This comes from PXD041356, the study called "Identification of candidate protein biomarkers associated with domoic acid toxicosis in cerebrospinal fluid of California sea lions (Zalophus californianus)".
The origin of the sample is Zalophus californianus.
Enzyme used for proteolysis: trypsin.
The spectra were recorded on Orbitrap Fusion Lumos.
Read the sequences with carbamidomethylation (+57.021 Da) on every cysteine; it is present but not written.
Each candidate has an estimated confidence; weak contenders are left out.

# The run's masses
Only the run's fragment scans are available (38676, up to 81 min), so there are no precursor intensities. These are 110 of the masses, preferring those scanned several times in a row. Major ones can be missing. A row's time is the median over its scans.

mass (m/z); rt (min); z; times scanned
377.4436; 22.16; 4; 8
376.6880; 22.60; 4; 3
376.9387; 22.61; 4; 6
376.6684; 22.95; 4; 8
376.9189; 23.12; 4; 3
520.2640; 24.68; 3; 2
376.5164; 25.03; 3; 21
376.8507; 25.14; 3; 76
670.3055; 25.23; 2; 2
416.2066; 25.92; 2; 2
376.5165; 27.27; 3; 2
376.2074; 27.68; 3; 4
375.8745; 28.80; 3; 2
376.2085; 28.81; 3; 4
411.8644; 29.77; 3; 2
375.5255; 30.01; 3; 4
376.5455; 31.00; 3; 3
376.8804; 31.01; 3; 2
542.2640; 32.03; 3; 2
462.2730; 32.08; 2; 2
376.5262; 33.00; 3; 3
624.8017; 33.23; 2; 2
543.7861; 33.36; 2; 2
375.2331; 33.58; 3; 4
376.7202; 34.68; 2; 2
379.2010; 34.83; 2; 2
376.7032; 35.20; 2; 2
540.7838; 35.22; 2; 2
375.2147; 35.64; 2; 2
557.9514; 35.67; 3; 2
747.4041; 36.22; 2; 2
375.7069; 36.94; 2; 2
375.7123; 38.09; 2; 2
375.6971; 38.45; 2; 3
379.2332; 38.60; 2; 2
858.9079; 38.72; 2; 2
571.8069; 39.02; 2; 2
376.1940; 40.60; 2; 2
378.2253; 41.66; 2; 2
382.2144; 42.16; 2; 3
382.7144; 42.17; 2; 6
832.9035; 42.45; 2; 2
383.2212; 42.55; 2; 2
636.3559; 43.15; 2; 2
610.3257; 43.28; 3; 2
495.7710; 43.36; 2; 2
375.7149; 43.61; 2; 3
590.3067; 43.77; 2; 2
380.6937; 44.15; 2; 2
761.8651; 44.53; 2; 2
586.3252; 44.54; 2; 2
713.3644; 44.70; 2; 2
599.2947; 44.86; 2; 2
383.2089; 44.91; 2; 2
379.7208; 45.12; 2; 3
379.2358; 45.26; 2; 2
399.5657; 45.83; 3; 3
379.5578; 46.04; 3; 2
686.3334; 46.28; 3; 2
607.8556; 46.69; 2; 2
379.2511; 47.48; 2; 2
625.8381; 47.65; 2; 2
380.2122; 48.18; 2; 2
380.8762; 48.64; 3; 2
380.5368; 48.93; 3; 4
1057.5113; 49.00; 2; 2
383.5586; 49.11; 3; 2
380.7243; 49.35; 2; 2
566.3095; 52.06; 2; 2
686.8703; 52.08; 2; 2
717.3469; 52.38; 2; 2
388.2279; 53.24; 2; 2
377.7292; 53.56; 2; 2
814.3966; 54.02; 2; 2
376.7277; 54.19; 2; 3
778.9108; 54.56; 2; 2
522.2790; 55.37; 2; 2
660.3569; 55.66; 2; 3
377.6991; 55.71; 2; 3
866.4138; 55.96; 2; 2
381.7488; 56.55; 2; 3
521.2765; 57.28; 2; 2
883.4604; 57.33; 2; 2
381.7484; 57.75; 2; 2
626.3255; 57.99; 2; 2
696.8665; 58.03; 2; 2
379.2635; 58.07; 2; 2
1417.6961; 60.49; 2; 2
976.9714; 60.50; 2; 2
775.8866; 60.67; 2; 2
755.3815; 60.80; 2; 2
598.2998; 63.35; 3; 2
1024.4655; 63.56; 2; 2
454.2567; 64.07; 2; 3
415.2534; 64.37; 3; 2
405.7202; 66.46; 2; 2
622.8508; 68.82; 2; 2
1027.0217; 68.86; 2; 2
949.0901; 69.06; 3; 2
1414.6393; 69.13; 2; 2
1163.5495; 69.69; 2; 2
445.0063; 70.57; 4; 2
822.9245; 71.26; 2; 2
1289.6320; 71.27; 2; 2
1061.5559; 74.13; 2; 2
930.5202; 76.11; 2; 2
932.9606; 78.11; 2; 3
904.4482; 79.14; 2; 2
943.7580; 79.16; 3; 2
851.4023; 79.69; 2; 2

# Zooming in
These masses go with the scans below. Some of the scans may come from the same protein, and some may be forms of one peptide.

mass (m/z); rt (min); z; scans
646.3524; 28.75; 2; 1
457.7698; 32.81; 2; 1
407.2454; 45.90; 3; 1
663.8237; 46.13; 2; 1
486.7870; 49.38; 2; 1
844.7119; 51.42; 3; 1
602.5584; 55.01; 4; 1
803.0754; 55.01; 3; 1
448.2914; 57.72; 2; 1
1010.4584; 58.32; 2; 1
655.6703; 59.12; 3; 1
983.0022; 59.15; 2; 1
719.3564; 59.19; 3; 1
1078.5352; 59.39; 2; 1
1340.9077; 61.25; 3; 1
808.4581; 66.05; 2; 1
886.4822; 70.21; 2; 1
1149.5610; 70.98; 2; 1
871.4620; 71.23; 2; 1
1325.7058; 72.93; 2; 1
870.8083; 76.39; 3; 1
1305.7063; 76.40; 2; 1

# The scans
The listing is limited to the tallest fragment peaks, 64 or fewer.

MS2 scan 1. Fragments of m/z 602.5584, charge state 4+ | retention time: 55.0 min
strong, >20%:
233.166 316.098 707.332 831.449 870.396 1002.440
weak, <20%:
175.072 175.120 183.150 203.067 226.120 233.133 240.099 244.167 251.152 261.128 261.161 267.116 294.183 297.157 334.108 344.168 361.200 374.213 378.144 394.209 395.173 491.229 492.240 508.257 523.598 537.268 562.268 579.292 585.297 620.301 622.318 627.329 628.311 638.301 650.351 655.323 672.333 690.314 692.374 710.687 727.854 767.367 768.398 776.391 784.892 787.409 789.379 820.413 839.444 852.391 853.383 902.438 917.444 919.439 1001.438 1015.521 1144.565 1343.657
Interpretation: FLQEHLAPQAQEIDHINEFK (prob. 99%)
From: Isovaleryl-CoA dehydrogenase, mitochondrial (IVD, A0A6J2B972)
Ions assigned:
233.17  a2
261.16  b2
294.18  y2
297.16  APQ internal
394.21  y6 2+
508.26  y8 2+
523.60  y13 3+
537.27  y4
627.33  a5
628.31  y10-NH3 2+
638.30  b5-NH3
650.35  y5
655.32  b5
672.33  y11 2+
727.85  y12-NH3 2+
768.40  b6
784.89  y13 2+
787.41  y6
820.41  y14 2+
839.44  b7
902.44  y7
1015.52  y8
1144.57  y9
1343.66  y11

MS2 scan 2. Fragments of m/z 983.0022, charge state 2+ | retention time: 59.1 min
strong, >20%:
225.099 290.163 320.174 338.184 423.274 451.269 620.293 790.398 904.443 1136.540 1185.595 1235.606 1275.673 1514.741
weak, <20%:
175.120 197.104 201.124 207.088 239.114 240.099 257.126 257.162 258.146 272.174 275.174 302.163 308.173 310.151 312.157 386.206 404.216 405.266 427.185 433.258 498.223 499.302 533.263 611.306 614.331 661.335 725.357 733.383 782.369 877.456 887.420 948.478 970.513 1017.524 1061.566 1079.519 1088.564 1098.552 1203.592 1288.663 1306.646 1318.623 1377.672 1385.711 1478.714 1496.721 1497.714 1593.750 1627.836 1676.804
Interpretation: HSLLPVDDAINGLSEEQK (prob. 99%)
From: Isovaleryl-CoA dehydrogenase, mitochondrial (IVD, A0A6J2B972)
Ions assigned:
197.10  a2
201.12  SL internal
207.09  b2-H2O
225.10  b2
257.16  y2-H2O
258.15  y2-NH3
275.17  y2
312.16  PVD internal
320.17  b3-H2O
338.18  b3
386.21  y3-H2O
404.22  y3
423.27  a4
427.19  PVDD internal
433.26  b4-H2O
451.27  b4
498.22  PVDDA internal
533.26  y4
611.31  PVDDAI internal
620.29  y5
733.38  y6
790.40  y7
887.42  y8-NH3
904.44  y8
948.48  b9
1017.52  y9
1061.57  b10
1088.56  y10
1203.59  y11
1318.62  y12
1496.72  y14-H2O
1497.71  y14-NH3
1514.74  y14
1627.84  y15

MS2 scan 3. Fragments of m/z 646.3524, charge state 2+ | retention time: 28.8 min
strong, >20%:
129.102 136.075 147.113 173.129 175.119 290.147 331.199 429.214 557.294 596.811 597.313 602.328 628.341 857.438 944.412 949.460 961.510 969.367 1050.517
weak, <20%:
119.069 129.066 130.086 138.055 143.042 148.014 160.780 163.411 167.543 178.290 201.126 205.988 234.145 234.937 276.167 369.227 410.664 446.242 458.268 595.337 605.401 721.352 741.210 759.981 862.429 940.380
Interpretation: KLTSAAYPEPSK (prob. 99%)
From: Tyrosine--tRNA ligase (YARS1, A0A6J2DAF0)
Ions assigned:
129.10  y1-H2O
130.09  y1-NH3
136.08  imm(Y)
147.11  y1
234.15  y2
331.20  y3
557.29  y5
862.43  y8
949.46  y9
961.51  b9
1050.52  y10

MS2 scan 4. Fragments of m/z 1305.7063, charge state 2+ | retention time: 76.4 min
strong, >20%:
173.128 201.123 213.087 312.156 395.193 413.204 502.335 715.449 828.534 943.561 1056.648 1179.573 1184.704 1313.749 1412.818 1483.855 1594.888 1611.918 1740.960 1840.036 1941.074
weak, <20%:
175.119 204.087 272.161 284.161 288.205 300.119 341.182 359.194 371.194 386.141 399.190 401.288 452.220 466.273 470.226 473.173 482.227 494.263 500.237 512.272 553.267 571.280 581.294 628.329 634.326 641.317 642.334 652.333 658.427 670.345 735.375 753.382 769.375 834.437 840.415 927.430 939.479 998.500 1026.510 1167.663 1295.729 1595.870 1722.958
Interpretation: TVASPDVTVEQAVEQIDIGGVTLLR (prob. 99%)
From: Bifunctional purine biosynthesis protein ATIC (ATIC, A0A6J2CSP2)
Ions assigned:
173.13  a2
175.12  y1
201.12  b2
213.09  PD internal
272.16  b3
288.21  y2
300.12  SPD internal
312.16  PDV internal
341.18  b4-H2O
359.19  b4
371.19  EQI internal
399.19  SPDV internal
401.29  y3
413.20  PDVT internal
502.34  y4
512.27  PDVTV internal
553.27  b6-H2O
571.28  b6
641.32  PDVTVE internal
652.33  b7-H2O
658.43  y6
670.35  b7
715.45  y7
753.38  b8-H2O
828.53  y8
943.56  y9
1056.65  y10
1184.70  y11
1295.73  y12-H2O
1313.75  y12
1412.82  y13
1483.86  y14
1594.89  y15-NH3
1611.92  y15
1722.96  y16-H2O
1740.96  y16
1840.04  y17
1941.07  y18

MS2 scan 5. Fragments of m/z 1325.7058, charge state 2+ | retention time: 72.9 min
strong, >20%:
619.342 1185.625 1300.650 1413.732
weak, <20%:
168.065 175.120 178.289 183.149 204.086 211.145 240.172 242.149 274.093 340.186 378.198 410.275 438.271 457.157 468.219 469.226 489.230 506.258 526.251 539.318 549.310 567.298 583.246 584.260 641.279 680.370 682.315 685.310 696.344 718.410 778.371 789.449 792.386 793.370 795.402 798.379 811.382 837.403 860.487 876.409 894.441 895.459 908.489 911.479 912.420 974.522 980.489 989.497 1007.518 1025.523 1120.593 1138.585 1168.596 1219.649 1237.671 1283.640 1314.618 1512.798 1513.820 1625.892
Interpretation: GLGPIEEDTILVIDPNNAAVLQSSGK (prob. 99%)
From: Peptidyl-glycine alpha-amidating monooxygenase isoform X1 (PAM, A0A6J2E6M1)
Ions assigned:
183.15  PI-CO internal
211.15  PI internal
242.15  LQ internal
340.19  PIE internal
378.20  y4
410.28  a5
438.27  b5
468.22  PNNAA internal
469.23  PIEE internal
489.23  y5-NH3
506.26  y5
549.31  b6-H2O
584.26  PIEED internal
619.34  y6
718.41  y7
789.45  y8
793.37  b8-H2O
811.38  b8
860.49  y9
912.42  b9
974.52  y10
1007.52  b10-H2O
1025.52  b10
1120.59  b11-H2O
1138.59  b11
1168.60  y12-NH3
1185.63  y12
1219.65  b12-H2O
1237.67  b12
1283.64  y13-NH3
1300.65  y13
1413.73  y14
1512.80  y15
1625.89  y16

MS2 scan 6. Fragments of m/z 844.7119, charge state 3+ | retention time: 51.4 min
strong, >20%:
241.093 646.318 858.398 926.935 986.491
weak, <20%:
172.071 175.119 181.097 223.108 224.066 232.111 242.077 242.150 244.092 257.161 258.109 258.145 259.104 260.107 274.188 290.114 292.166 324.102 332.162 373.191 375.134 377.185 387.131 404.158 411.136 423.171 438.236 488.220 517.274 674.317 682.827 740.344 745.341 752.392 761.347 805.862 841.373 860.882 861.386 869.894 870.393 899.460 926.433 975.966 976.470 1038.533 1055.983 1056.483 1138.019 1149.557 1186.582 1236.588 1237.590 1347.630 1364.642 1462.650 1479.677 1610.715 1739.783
Interpretation: NGSYCVLQMDQSYKPDENEVR (prob. 99%)
From: Bifunctional purine biosynthesis protein ATIC (ATIC, A0A6J2CSP2)
Ions assigned:
172.07  b2
175.12  y1
232.11  CV-CO internal
241.09  b3-H2O
242.08  b3-NH3
242.15  LQ internal
244.09  DQ internal
257.16  y2-NH3
259.10  b3
260.11  CV internal
274.19  y2
292.17  YK internal
324.10  YC internal
373.19  CVL internal
375.13  QMD internal
404.16  b4-H2O
411.14  SYC internal
423.17  YCV internal
488.22  LQMD internal
517.27  y4
646.32  y5
674.32  y11-NH3 2+
682.83  y11 2+
740.34  y12 2+
761.35  y6
805.86  y13 2+
841.37  y7-NH3
858.40  y7
860.88  y14-H2O 2+
869.89  y14 2+
870.39  y14 2+ isotope
926.43  y15 2+
926.94  y15 2+ isotope
975.97  y16 2+
976.47  y16 2+ isotope
986.49  y8
1055.98  y17 2+
1056.48  y17 2+ isotope
1149.56  y9
1236.59  y10
1237.59  y10 isotope
1347.63  y11-NH3
1364.64  y11
1462.65  y12-NH3
1479.68  y12
1610.72  y13

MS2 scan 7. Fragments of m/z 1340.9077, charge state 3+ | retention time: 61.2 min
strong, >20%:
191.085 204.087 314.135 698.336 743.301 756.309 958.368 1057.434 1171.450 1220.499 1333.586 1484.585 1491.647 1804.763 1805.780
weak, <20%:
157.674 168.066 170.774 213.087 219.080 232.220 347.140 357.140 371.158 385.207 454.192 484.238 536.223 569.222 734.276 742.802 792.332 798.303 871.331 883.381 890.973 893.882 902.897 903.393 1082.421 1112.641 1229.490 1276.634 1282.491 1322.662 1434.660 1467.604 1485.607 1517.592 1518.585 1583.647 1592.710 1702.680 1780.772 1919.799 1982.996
Interpretation: SMQPGSDQNHFCQPTDVAVDPDTGTIYVSDGYCNSR picked at isotope +2 (prob. 90%)
From: Peptidyl-glycine alpha-amidating monooxygenase isoform X1 (PAM, A0A6J2E6M1)
Ions assigned:
191.09  a2
213.09  DP internal
219.08  b2
314.14  PTD internal
347.14  b3
357.14  PGSD internal
371.16  PDTG internal
385.21  DVAV internal
484.24  PTDVA internal
536.22  y4
756.31  y6
871.33  y7
893.88  y16-H2O 2+
902.90  y16 2+
903.39  y16 2+ isotope
958.37  y8
1057.43  y9
1082.42  b10
1220.50  y10
1229.49  b11
1333.59  y11
1434.66  y12
1491.65  y13
1517.59  b13
1518.59  b13 isotope
1592.71  y14
1804.76  y16
1805.78  y16 isotope
1919.80  y17

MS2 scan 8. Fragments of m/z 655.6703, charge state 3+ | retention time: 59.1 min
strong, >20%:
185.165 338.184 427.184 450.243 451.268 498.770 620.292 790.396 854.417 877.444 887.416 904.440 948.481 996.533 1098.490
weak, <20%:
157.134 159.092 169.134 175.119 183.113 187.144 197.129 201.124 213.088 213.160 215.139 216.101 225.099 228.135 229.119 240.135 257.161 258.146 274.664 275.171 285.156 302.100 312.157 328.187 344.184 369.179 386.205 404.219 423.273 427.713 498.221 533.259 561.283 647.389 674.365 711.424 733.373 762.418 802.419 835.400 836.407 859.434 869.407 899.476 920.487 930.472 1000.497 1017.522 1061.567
Same neutral mass as scan 2, in a different charge state and at about the same time. The peaks in common include that scan's y2, y3, y4, y5, y6, y7, y8 and y9.
Interpretation: HSLLPVDDAINGLSEEQK (prob. 99%)
From: Isovaleryl-CoA dehydrogenase, mitochondrial (IVD, A0A6J2B972)
Ions assigned:
169.13  PV-CO internal
183.11  SL-H2O internal
197.13  PV internal
201.12  SL internal
225.10  b2
228.14  IN internal
257.16  y2-H2O
258.15  y2-NH3
274.66  b5 2+
275.17  y2
285.16  ING internal
302.10  DDA internal
312.16  PVD internal
338.18  b3
386.21  y3-H2O
404.22  y3
423.27  a4
427.18  PVDD internal
451.27  b4
498.22  PVDDA internal
533.26  y4
620.29  y5
647.39  b6
733.37  y6
762.42  b7
790.40  y7
859.43  b8-H2O
877.44  b8
887.42  y8-NH3
904.44  y8
920.49  a9
930.47  b9-H2O
948.48  b9
1000.50  y9-NH3
1017.52  y9
1061.57  b10

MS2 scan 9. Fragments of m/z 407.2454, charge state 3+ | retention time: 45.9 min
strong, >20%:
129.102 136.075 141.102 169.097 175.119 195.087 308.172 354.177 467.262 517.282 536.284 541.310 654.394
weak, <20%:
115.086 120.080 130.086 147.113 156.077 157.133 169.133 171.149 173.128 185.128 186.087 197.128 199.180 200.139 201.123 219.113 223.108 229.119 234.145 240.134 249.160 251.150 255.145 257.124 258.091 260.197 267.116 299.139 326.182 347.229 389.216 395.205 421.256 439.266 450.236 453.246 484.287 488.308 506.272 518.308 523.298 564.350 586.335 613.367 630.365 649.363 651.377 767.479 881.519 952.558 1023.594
Interpretation: VPAANILGHLSK (prob. 99%)
From: Isovaleryl-CoA dehydrogenase, mitochondrial (IVD, A0A6J2B972)
Ions assigned:
129.10  y1-H2O
130.09  y1-NH3
147.11  y1
169.13  a2
197.13  b2
234.15  y2
240.13  PAA internal
257.12  AAN internal
308.17  LGH internal
347.23  y3
354.18  PAAN internal
395.21  GHLS internal
421.26  ILGH internal
453.25  b5
467.26  y4-NH3
484.29  y4
523.30  y5-H2O
541.31  y5
654.39  y6
767.48  y7
881.52  y8
952.56  y9
1023.59  y10

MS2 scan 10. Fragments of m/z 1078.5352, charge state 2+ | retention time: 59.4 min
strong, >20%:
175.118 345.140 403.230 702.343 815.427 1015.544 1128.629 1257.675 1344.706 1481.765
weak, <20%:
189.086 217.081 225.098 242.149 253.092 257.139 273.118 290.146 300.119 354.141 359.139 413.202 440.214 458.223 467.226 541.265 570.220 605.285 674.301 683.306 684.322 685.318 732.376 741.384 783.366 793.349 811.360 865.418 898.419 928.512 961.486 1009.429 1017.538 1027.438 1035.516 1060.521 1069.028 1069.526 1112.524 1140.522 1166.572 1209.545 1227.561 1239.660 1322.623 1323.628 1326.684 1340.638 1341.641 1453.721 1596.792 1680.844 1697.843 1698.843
Interpretation: SEQLTDHSEISLLPSDIDR picked at isotope +1 (prob. 90%)
From: Glycerol-3-phosphate dehydrogenase (GPD2, A0A6J2CQP3)
Ions assigned:
175.12  y1
189.09  a2
217.08  b2
225.10  HS internal
242.15  QL internal
253.09  DH internal
273.12  y2-NH3
290.15  y2
300.12  PSD internal
345.14  b3
354.14  TDH internal
403.23  y3
413.20  LPSD internal
440.21  b4-H2O
458.22  b4
467.23  LTDH internal
541.27  b5-H2O
605.29  y5
674.30  b6
685.32  y6-NH3
702.34  y6
732.38  y13-H2O 2+
741.38  y13 2+
783.37  a7
793.35  b7-H2O
811.36  b7
815.43  y7
928.51  y8
961.49  y17-NH3 2+
1009.43  b9-H2O
1015.54  y9
1027.44  b9
1069.03  precursor-H2O 2+
1069.53  precursor-NH3 2+
1112.52  a10
1128.63  y10
1140.52  b10
1209.55  b11-H2O
1227.56  b11
1239.66  y11-H2O
1257.68  y11
1322.62  b12-H2O
1323.63  b12-H2O isotope
1326.68  y12-H2O
1340.64  b12
1341.64  b12 isotope
1344.71  y12
1453.72  b13
1481.77  y13
1596.79  y14
1697.84  y15
1698.84  y15 isotope

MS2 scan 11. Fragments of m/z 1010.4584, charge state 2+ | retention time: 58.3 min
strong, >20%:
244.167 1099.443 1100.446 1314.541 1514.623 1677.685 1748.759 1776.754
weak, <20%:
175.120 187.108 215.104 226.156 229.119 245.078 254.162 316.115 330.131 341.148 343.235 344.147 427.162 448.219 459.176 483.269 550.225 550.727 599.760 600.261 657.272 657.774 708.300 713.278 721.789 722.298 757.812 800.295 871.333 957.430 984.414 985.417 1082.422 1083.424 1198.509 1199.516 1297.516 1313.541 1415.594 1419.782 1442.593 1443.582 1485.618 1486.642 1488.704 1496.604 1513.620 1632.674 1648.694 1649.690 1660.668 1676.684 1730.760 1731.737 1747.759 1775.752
Interpretation: unassigned

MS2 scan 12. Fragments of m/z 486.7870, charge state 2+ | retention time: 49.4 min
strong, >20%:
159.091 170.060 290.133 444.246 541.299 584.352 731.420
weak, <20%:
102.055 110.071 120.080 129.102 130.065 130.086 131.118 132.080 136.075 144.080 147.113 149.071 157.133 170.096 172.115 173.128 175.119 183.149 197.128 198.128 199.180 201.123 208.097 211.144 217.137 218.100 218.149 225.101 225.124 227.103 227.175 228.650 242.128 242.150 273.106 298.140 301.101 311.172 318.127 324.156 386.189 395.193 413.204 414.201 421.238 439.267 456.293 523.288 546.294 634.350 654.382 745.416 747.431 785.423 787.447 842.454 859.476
Interpretation: IQFGAPLAR (prob. 99%)
From: Glutaryl-CoA dehydrogenase, mitochondrial (GCDH, A0A6J2CBV4)
Ions assigned:
120.08  imm(F)
175.12  y1
225.12  b2-NH3
228.65  y4 2+
242.15  b2
439.27  y4-NH3
456.29  y4
584.35  y6
731.42  y7
842.45  y8-NH3
859.48  y8
Another precursor seems to contribute: WMIPPEAK/2 at m/z 486.25, with y1 147.11, y2 218.15, b2 318.13, y4 444.25, y5 541.30, y6 654.38, y7 785.42

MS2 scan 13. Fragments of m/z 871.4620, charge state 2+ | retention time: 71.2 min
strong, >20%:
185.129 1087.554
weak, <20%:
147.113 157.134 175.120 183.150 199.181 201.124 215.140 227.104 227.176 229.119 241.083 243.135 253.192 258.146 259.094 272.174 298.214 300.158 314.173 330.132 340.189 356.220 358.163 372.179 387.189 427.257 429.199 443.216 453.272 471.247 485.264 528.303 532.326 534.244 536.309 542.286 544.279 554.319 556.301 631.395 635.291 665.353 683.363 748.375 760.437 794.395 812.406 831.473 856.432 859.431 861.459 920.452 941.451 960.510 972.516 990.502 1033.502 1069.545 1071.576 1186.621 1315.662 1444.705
Interpretation: ALLEEVPELLTEEEK (prob. 99%)
From: Bifunctional purine biosynthesis protein ATIC (ATIC, A0A6J2CSP2)
Ions assigned:
147.11  y1
157.13  a2
185.13  b2
199.18  LL-CO internal
201.12  EV-CO internal
215.14  LT internal
227.10  PE internal
227.18  LL internal
229.12  EV internal
241.08  EE-H2O internal
243.14  LE internal
258.15  y2-H2O
259.09  EE internal
298.21  b3
340.19  PEL internal
356.22  LLE internal
358.16  EEV internal
372.18  LEE internal
387.19  y3-H2O
427.26  b4
453.27  PELL internal
471.25  LEEV internal
485.26  LLEE internal
528.30  a5
534.24  y4
544.28  y9 2+
554.32  PELLT internal
556.30  b5
635.29  y5
683.36  PELLTE internal
748.38  y6
861.46  y7
990.50  y8
1069.55  y9-H2O
1087.55  y9
1186.62  y10
1315.66  y11
1444.71  y12

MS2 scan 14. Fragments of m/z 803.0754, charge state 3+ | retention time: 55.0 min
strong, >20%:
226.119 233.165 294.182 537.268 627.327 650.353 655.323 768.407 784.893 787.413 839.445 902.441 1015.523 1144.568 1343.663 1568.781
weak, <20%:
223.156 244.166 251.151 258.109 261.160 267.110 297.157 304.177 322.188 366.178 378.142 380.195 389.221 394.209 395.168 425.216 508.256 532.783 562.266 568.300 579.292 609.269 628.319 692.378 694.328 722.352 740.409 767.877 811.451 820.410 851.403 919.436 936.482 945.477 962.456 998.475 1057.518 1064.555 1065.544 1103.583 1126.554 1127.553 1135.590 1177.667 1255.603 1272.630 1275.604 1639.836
The same neutral mass as scan 1, at another charge and at about the same time. The peaks in common include scan 1's y6, y6 2+, y7, y8, y9, y11, y13 2+ and y14 2+.
Interpretation: FLQEHLAPQAQEIDHINEFK (prob. 99%)
From: Isovaleryl-CoA dehydrogenase, mitochondrial (IVD, A0A6J2B972)
Ions assigned:
223.16  HL-CO internal
226.12  PQ internal
233.17  a2
251.15  HL internal
258.11  QE internal
261.16  b2
267.11  EH internal
294.18  y2
297.16  APQ internal
322.19  HLA internal
366.18  IDH internal
380.20  EHL internal
389.22  b3
394.21  y6 2+
395.17  QEH internal
425.22  PQAQ internal
508.26  LQEH internal
532.78  b9 2+
537.27  y4
568.30  b10 2+
627.33  a5
650.35  y5
655.32  b5
740.41  a6
768.41  b6
784.89  y13 2+
787.41  y6
811.45  a7
820.41  y14 2+
839.45  b7
902.44  y7
945.48  y16 2+
1015.52  y8
1057.52  b18 2+
1064.56  b9
1126.55  y9-H2O
1127.55  y9-H2O isotope
1135.59  b10
1144.57  y9
1255.60  y10-NH3
1272.63  y10
1343.66  y11
1568.78  y13

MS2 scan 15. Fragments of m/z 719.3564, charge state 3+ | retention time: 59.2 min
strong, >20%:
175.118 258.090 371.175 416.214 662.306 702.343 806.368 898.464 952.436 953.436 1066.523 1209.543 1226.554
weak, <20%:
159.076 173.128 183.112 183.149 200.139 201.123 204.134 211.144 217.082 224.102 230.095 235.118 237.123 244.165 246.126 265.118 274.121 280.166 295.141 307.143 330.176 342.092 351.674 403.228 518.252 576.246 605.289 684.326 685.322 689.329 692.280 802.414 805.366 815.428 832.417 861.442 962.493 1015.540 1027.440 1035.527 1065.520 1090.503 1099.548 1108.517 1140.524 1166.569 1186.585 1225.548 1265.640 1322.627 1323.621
Interpretation: SAMSVQSSLVMHPIYAYGSK (prob. 90%)
From: Glutaryl-CoA dehydrogenase, mitochondrial (GCDH, A0A6J2CBV4)
Ions assigned:
159.08  b2
832.42  y15-NH3 2+
898.46  y8
953.44  b18-NH3 2+
1035.53  y9
1166.57  y10
1265.64  y11
Another precursor seems to contribute: SEQLTDHSEISLLPSDIDR/3 at m/z 719.02, with y1 175.12, b2 217.08, y3 403.23, y5 605.29, y6 702.34, y7 815.43, y9 1015.54, b9 1027.44, b10 1140.52

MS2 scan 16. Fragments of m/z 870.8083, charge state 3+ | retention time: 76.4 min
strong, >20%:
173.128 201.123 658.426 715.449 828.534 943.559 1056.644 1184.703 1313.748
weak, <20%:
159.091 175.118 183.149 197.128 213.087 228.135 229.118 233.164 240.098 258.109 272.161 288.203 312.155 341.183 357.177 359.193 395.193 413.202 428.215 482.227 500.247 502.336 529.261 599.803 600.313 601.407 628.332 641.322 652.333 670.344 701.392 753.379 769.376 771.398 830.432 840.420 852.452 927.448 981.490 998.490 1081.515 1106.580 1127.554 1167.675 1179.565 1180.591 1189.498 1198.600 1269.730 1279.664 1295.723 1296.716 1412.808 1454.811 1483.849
The same neutral mass as scan 4, in a different charge state and at about the same time. Shared peaks include that scan's y7, y8, y9, y10, y11, y12, y13 and y14.
Interpretation: TVASPDVTVEQAVEQIDIGGVTLLR (prob. 99%)
From: Bifunctional purine biosynthesis protein ATIC (ATIC, A0A6J2CSP2)
Ions assigned:
173.13  a2
175.12  y1
201.12  b2
213.09  PD internal
228.14  IGG internal
229.12  VE internal
240.10  EQ-H2O internal
258.11  EQ internal
272.16  b3
288.20  y2
312.16  PDV internal
341.18  b4-H2O
357.18  VEQ internal
359.19  b4
413.20  PDVT internal
428.22  VEQA internal
502.34  y4
601.41  y5
652.33  b7-H2O
658.43  y6
670.34  b7
715.45  y7
753.38  b8-H2O
771.40  b8
828.53  y8
852.45  b9-H2O
943.56  y9
981.49  b10-H2O
1056.64  y10
1127.55  b11
1167.68  y11-NH3
1180.59  b12-H2O
1184.70  y11
1198.60  b12
1279.66  b13-H2O
1295.72  y12-H2O
1296.72  y12-NH3
1313.75  y12
1412.81  y13
1483.85  y14

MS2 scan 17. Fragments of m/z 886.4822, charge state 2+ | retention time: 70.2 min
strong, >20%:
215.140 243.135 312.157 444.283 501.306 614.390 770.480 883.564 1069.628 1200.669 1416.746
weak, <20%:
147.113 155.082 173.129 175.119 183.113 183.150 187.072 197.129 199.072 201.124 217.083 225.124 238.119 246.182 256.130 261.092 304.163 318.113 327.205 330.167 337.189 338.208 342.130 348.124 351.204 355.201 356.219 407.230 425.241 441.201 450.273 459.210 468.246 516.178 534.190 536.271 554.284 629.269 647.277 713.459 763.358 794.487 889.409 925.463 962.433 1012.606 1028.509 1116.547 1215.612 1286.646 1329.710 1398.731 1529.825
Interpretation: EIISEMGELGVLGPTVK (prob. 99%)
From: Glutaryl-CoA dehydrogenase, mitochondrial (GCDH, A0A6J2CBV4)
Ions assigned:
147.11  y1
155.08  GP internal
173.13  IS-CO internal
183.11  IS-H2O internal
187.07  GE internal
199.07  SE-H2O internal
201.12  IS internal
215.14  a2
217.08  SE internal
225.12  b2-H2O
238.12  GPT-H2O internal
243.14  b2
246.18  y2
256.13  GPT internal
261.09  EM internal
312.16  ISE-H2O internal
318.11  EMG internal
327.21  GVLG internal
330.17  ISE internal
338.21  b3-H2O
348.12  SEM internal
355.20  GPTV internal
356.22  b3
425.24  b4-H2O
444.28  y4
501.31  y5
554.28  b5-H2O
614.39  y6
713.46  y7
770.48  y8
883.56  y9
1012.61  y10
1069.63  y11
1200.67  y12
1329.71  y13
1398.73  y14-H2O
1416.75  y14
1529.83  y15

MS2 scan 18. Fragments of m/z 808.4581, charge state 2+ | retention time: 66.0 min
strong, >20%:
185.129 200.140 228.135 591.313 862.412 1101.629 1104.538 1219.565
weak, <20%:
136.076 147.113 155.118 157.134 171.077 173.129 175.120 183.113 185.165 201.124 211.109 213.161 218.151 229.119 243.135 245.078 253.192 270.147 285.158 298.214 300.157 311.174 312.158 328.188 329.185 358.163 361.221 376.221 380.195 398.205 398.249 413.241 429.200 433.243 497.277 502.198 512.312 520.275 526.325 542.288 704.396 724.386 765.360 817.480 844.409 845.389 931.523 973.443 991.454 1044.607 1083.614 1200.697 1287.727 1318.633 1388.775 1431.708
Interpretation: NLTSVGLNLIASGGTAK (prob. 99%)
From: Bifunctional purine biosynthesis protein ATIC (ATIC, A0A6J2CSP2)
Ions assigned:
147.11  y1
200.14  a2
201.12  y2-NH3
211.11  b2-NH3
218.15  y2
228.14  b2
285.16  GLN internal
311.17  b3-H2O
312.16  b3-NH3
329.19  b3
376.22  y4
398.21  b4-H2O
433.24  y5
497.28  b5-H2O
520.28  y6
591.31  y7
704.40  y8
817.48  y9
931.52  y10
1044.61  y11
1083.61  y12-H2O
1101.63  y12
1200.70  y13
1287.73  y14
1388.78  y15
Another precursor seems to contribute: AILVDLEPGTMDSVR/2 at m/z 808.42, with y1 175.12, b2 185.13, b3 298.21, y3 361.22, b5 512.31, y7 765.36, y8 862.41, y9 991.45, y10 1104.54, y11 1219.57, y12 1318.63

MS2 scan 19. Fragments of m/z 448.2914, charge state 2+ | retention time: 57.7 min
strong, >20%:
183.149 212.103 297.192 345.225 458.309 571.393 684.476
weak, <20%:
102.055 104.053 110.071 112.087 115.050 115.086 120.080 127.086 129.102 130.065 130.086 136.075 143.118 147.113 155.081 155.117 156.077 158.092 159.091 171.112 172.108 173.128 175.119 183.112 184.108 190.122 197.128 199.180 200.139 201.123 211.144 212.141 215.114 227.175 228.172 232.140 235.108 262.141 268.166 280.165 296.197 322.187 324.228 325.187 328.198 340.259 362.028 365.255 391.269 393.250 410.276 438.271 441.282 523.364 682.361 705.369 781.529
Interpretation: GGPLLILGR (prob. 99%)
From: Peptidyl-glycine alpha-amidating monooxygenase isoform X1 (PAM, A0A6J2E6M1)
Ions assigned:
112.09  imm(R-NH3)
115.05  b2
127.09  GP-CO internal
143.12  LG-CO internal
155.08  GP internal
158.09  y1-NH3
171.11  LG internal
175.12  y1
183.15  PL-CO internal
184.11  a3
199.18  LL-CO internal
211.14  PL internal
212.10  b3
215.11  y2-NH3
227.18  LL internal
232.14  y2
268.17  GPL internal
297.19  a4
324.23  PLL internal
325.19  b4
328.20  y3-NH3
340.26  LLI internal
345.23  y3
391.27  y7 2+
410.28  a5
438.27  b5
441.28  y4-NH3
458.31  y4
571.39  y5
684.48  y6
781.53  y7

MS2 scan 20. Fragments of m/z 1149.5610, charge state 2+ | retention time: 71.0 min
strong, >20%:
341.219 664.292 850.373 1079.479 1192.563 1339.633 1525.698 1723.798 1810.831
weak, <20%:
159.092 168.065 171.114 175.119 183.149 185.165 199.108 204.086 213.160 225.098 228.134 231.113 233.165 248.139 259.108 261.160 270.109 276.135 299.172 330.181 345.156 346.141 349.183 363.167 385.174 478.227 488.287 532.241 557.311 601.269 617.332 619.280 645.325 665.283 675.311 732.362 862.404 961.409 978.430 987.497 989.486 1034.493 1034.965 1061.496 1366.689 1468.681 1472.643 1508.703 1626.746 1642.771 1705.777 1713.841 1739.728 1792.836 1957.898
Interpretation: IVQFSPTGEFITQWGEESSR (prob. 99%)
From: Peptidyl-glycine alpha-amidating monooxygenase isoform X1 (PAM, A0A6J2E6M1)
Ions assigned:
159.09  imm(W)
171.11  PT-CO internal
175.12  y1
185.17  a2
199.11  PT internal
213.16  b2
228.13  VQ internal
233.17  FI-CO internal
248.14  QF-CO internal
261.16  FI internal
276.14  QF internal
341.22  b3
345.16  QFS-H2O internal
349.18  y3
363.17  QFS internal
385.17  PTGE internal
478.23  y4
488.29  b4
532.24  PTGEF internal
557.31  b5-H2O
645.33  PTGEFI internal
664.29  y6
850.37  y7
862.40  y15 2+
961.41  y8-NH3
978.43  y8
1034.97  y18-NH3 2+
1079.48  y9
1192.56  y10
1339.63  y11
1468.68  y12
1525.70  y13
1626.75  y14
1705.78  y15-H2O
1723.80  y15
1810.83  y16
1957.90  y17

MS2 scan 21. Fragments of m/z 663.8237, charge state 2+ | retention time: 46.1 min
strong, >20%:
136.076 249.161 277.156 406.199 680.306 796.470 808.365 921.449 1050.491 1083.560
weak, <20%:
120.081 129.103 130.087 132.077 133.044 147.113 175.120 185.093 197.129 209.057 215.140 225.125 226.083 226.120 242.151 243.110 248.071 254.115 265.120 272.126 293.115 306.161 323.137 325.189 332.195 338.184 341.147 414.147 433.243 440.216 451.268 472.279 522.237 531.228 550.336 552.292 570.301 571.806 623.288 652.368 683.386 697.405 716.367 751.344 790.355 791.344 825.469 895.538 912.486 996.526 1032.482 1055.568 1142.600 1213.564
Interpretation: LYEIGAGTSEMR (prob. 99%)
From: Isovaleryl-CoA dehydrogenase, mitochondrial (IVD, A0A6J2B972)
Ions assigned:
136.08  imm(Y)
175.12  y1
242.15  IGA internal
249.16  a2
265.12  YE-CO internal
277.16  b2
293.12  YE internal
306.16  y2
406.20  b3
522.24  y4
623.29  y5
680.31  y6
751.34  y7
790.36  y8-H2O
791.34  y8-NH3
808.37  y8
921.45  y9
1032.48  y10-H2O
1050.49  y10
1213.56  y11
Another precursor seems to contribute: NQSGNQFVLYR/2 at m/z 663.34, with b2 243.11, y2 338.18, y3 451.27, y4 550.34, y5 697.41, y6 825.47, y8 996.53, y9 1083.56

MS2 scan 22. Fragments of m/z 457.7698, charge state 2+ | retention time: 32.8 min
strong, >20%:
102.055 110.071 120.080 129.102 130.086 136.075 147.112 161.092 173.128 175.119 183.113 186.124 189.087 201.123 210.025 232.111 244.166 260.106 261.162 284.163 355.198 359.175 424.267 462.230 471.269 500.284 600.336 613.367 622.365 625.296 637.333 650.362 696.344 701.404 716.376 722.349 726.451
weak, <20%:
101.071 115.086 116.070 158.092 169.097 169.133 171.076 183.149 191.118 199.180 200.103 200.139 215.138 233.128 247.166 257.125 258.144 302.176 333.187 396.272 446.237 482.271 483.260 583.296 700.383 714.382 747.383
Interpretation: TSLLQQPK (prob. 99%)
From: Peptidyl-glycine alpha-amidating monooxygenase isoform X1 (PAM, A0A6J2E6M1)
Ions assigned:
101.07  imm(Q)
129.10  y1-H2O
130.09  y1-NH3
147.11  y1
161.09  a2
171.08  b2-H2O
189.09  b2
244.17  y2
284.16  b3-H2O
302.18  b3
355.20  y3-NH3
482.27  y4-H2O
483.26  y4-NH3
500.28  y4
613.37  y5
726.45  y6
Another precursor seems to contribute: GRPLPEPYEASR/3 at m/z 457.91, with y1 175.12, y3 333.19, b4 424.27, y4 462.23, y5 625.30, b6 650.36, y6 722.35

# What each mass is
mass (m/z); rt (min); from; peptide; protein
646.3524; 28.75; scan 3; KLTSAAYPEPSK; YARS1
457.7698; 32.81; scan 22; TSLLQQPK; PAM
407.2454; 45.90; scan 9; VPAANILGHLSK; IVD
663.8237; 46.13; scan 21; LYEIGAGTSEMR; IVD
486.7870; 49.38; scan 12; IQFGAPLAR; GCDH
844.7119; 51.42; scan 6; NGSYCVLQMDQSYKPDENEVR; ATIC
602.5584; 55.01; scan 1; FLQEHLAPQAQEIDHINEFK; IVD
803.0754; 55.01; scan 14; FLQEHLAPQAQEIDHINEFK; IVD
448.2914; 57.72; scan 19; GGPLLILGR; PAM
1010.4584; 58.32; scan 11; unassigned; -
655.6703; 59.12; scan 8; HSLLPVDDAINGLSEEQK; IVD
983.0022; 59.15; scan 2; HSLLPVDDAINGLSEEQK; IVD
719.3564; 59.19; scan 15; SAMSVQSSLVMHPIYAYGSK; GCDH
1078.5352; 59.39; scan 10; SEQLTDHSEISLLPSDIDR picked at isotope +1; GPD2
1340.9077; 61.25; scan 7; SMQPGSDQNHFCQPTDVAVDPDTGTIYVSDGYCNSR picked at isotope +2; PAM
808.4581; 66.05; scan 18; NLTSVGLNLIASGGTAK; ATIC
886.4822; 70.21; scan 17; EIISEMGELGVLGPTVK; GCDH
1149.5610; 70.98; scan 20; IVQFSPTGEFITQWGEESSR; PAM
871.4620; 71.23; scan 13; ALLEEVPELLTEEEK; ATIC
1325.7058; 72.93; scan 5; GLGPIEEDTILVIDPNNAAVLQSSGK; PAM
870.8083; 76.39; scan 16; TVASPDVTVEQAVEQIDIGGVTLLR; ATIC
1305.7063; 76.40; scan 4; TVASPDVTVEQAVEQIDIGGVTLLR; ATIC

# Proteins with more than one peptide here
- Scans 1, 2, 8, 9, 14 and 21: 4 peptides of Isovaleryl-CoA dehydrogenase, mitochondrial (IVD, A0A6J2B972). These scans cover residues 33-50, 59-78, 263-274 and 402-413 of its 426 residues.
- Scans 4, 6, 13, 16 and 18: 4 peptides of Bifunctional purine biosynthesis protein ATIC (ATIC, A0A6J2CSP2). These scans cover residues 23-39, 109-133, 359-379 and 510-524 of its 592 residues.
- Scans 5, 7, 19, 20 and 22: 5 peptides of Peptidyl-glycine alpha-amidating monooxygenase isoform X1 (PAM, A0A6J2E6M1). These scans cover residues 371-378, 579-604 and 640-704 of its 1004 residues.
- Scans 12, 15 and 17: 3 peptides of Glutaryl-CoA dehydrogenase, mitochondrial (GCDH, A0A6J2CBV4). These scans cover residues 132-148, 176-195 and 357-365 of its 497 residues.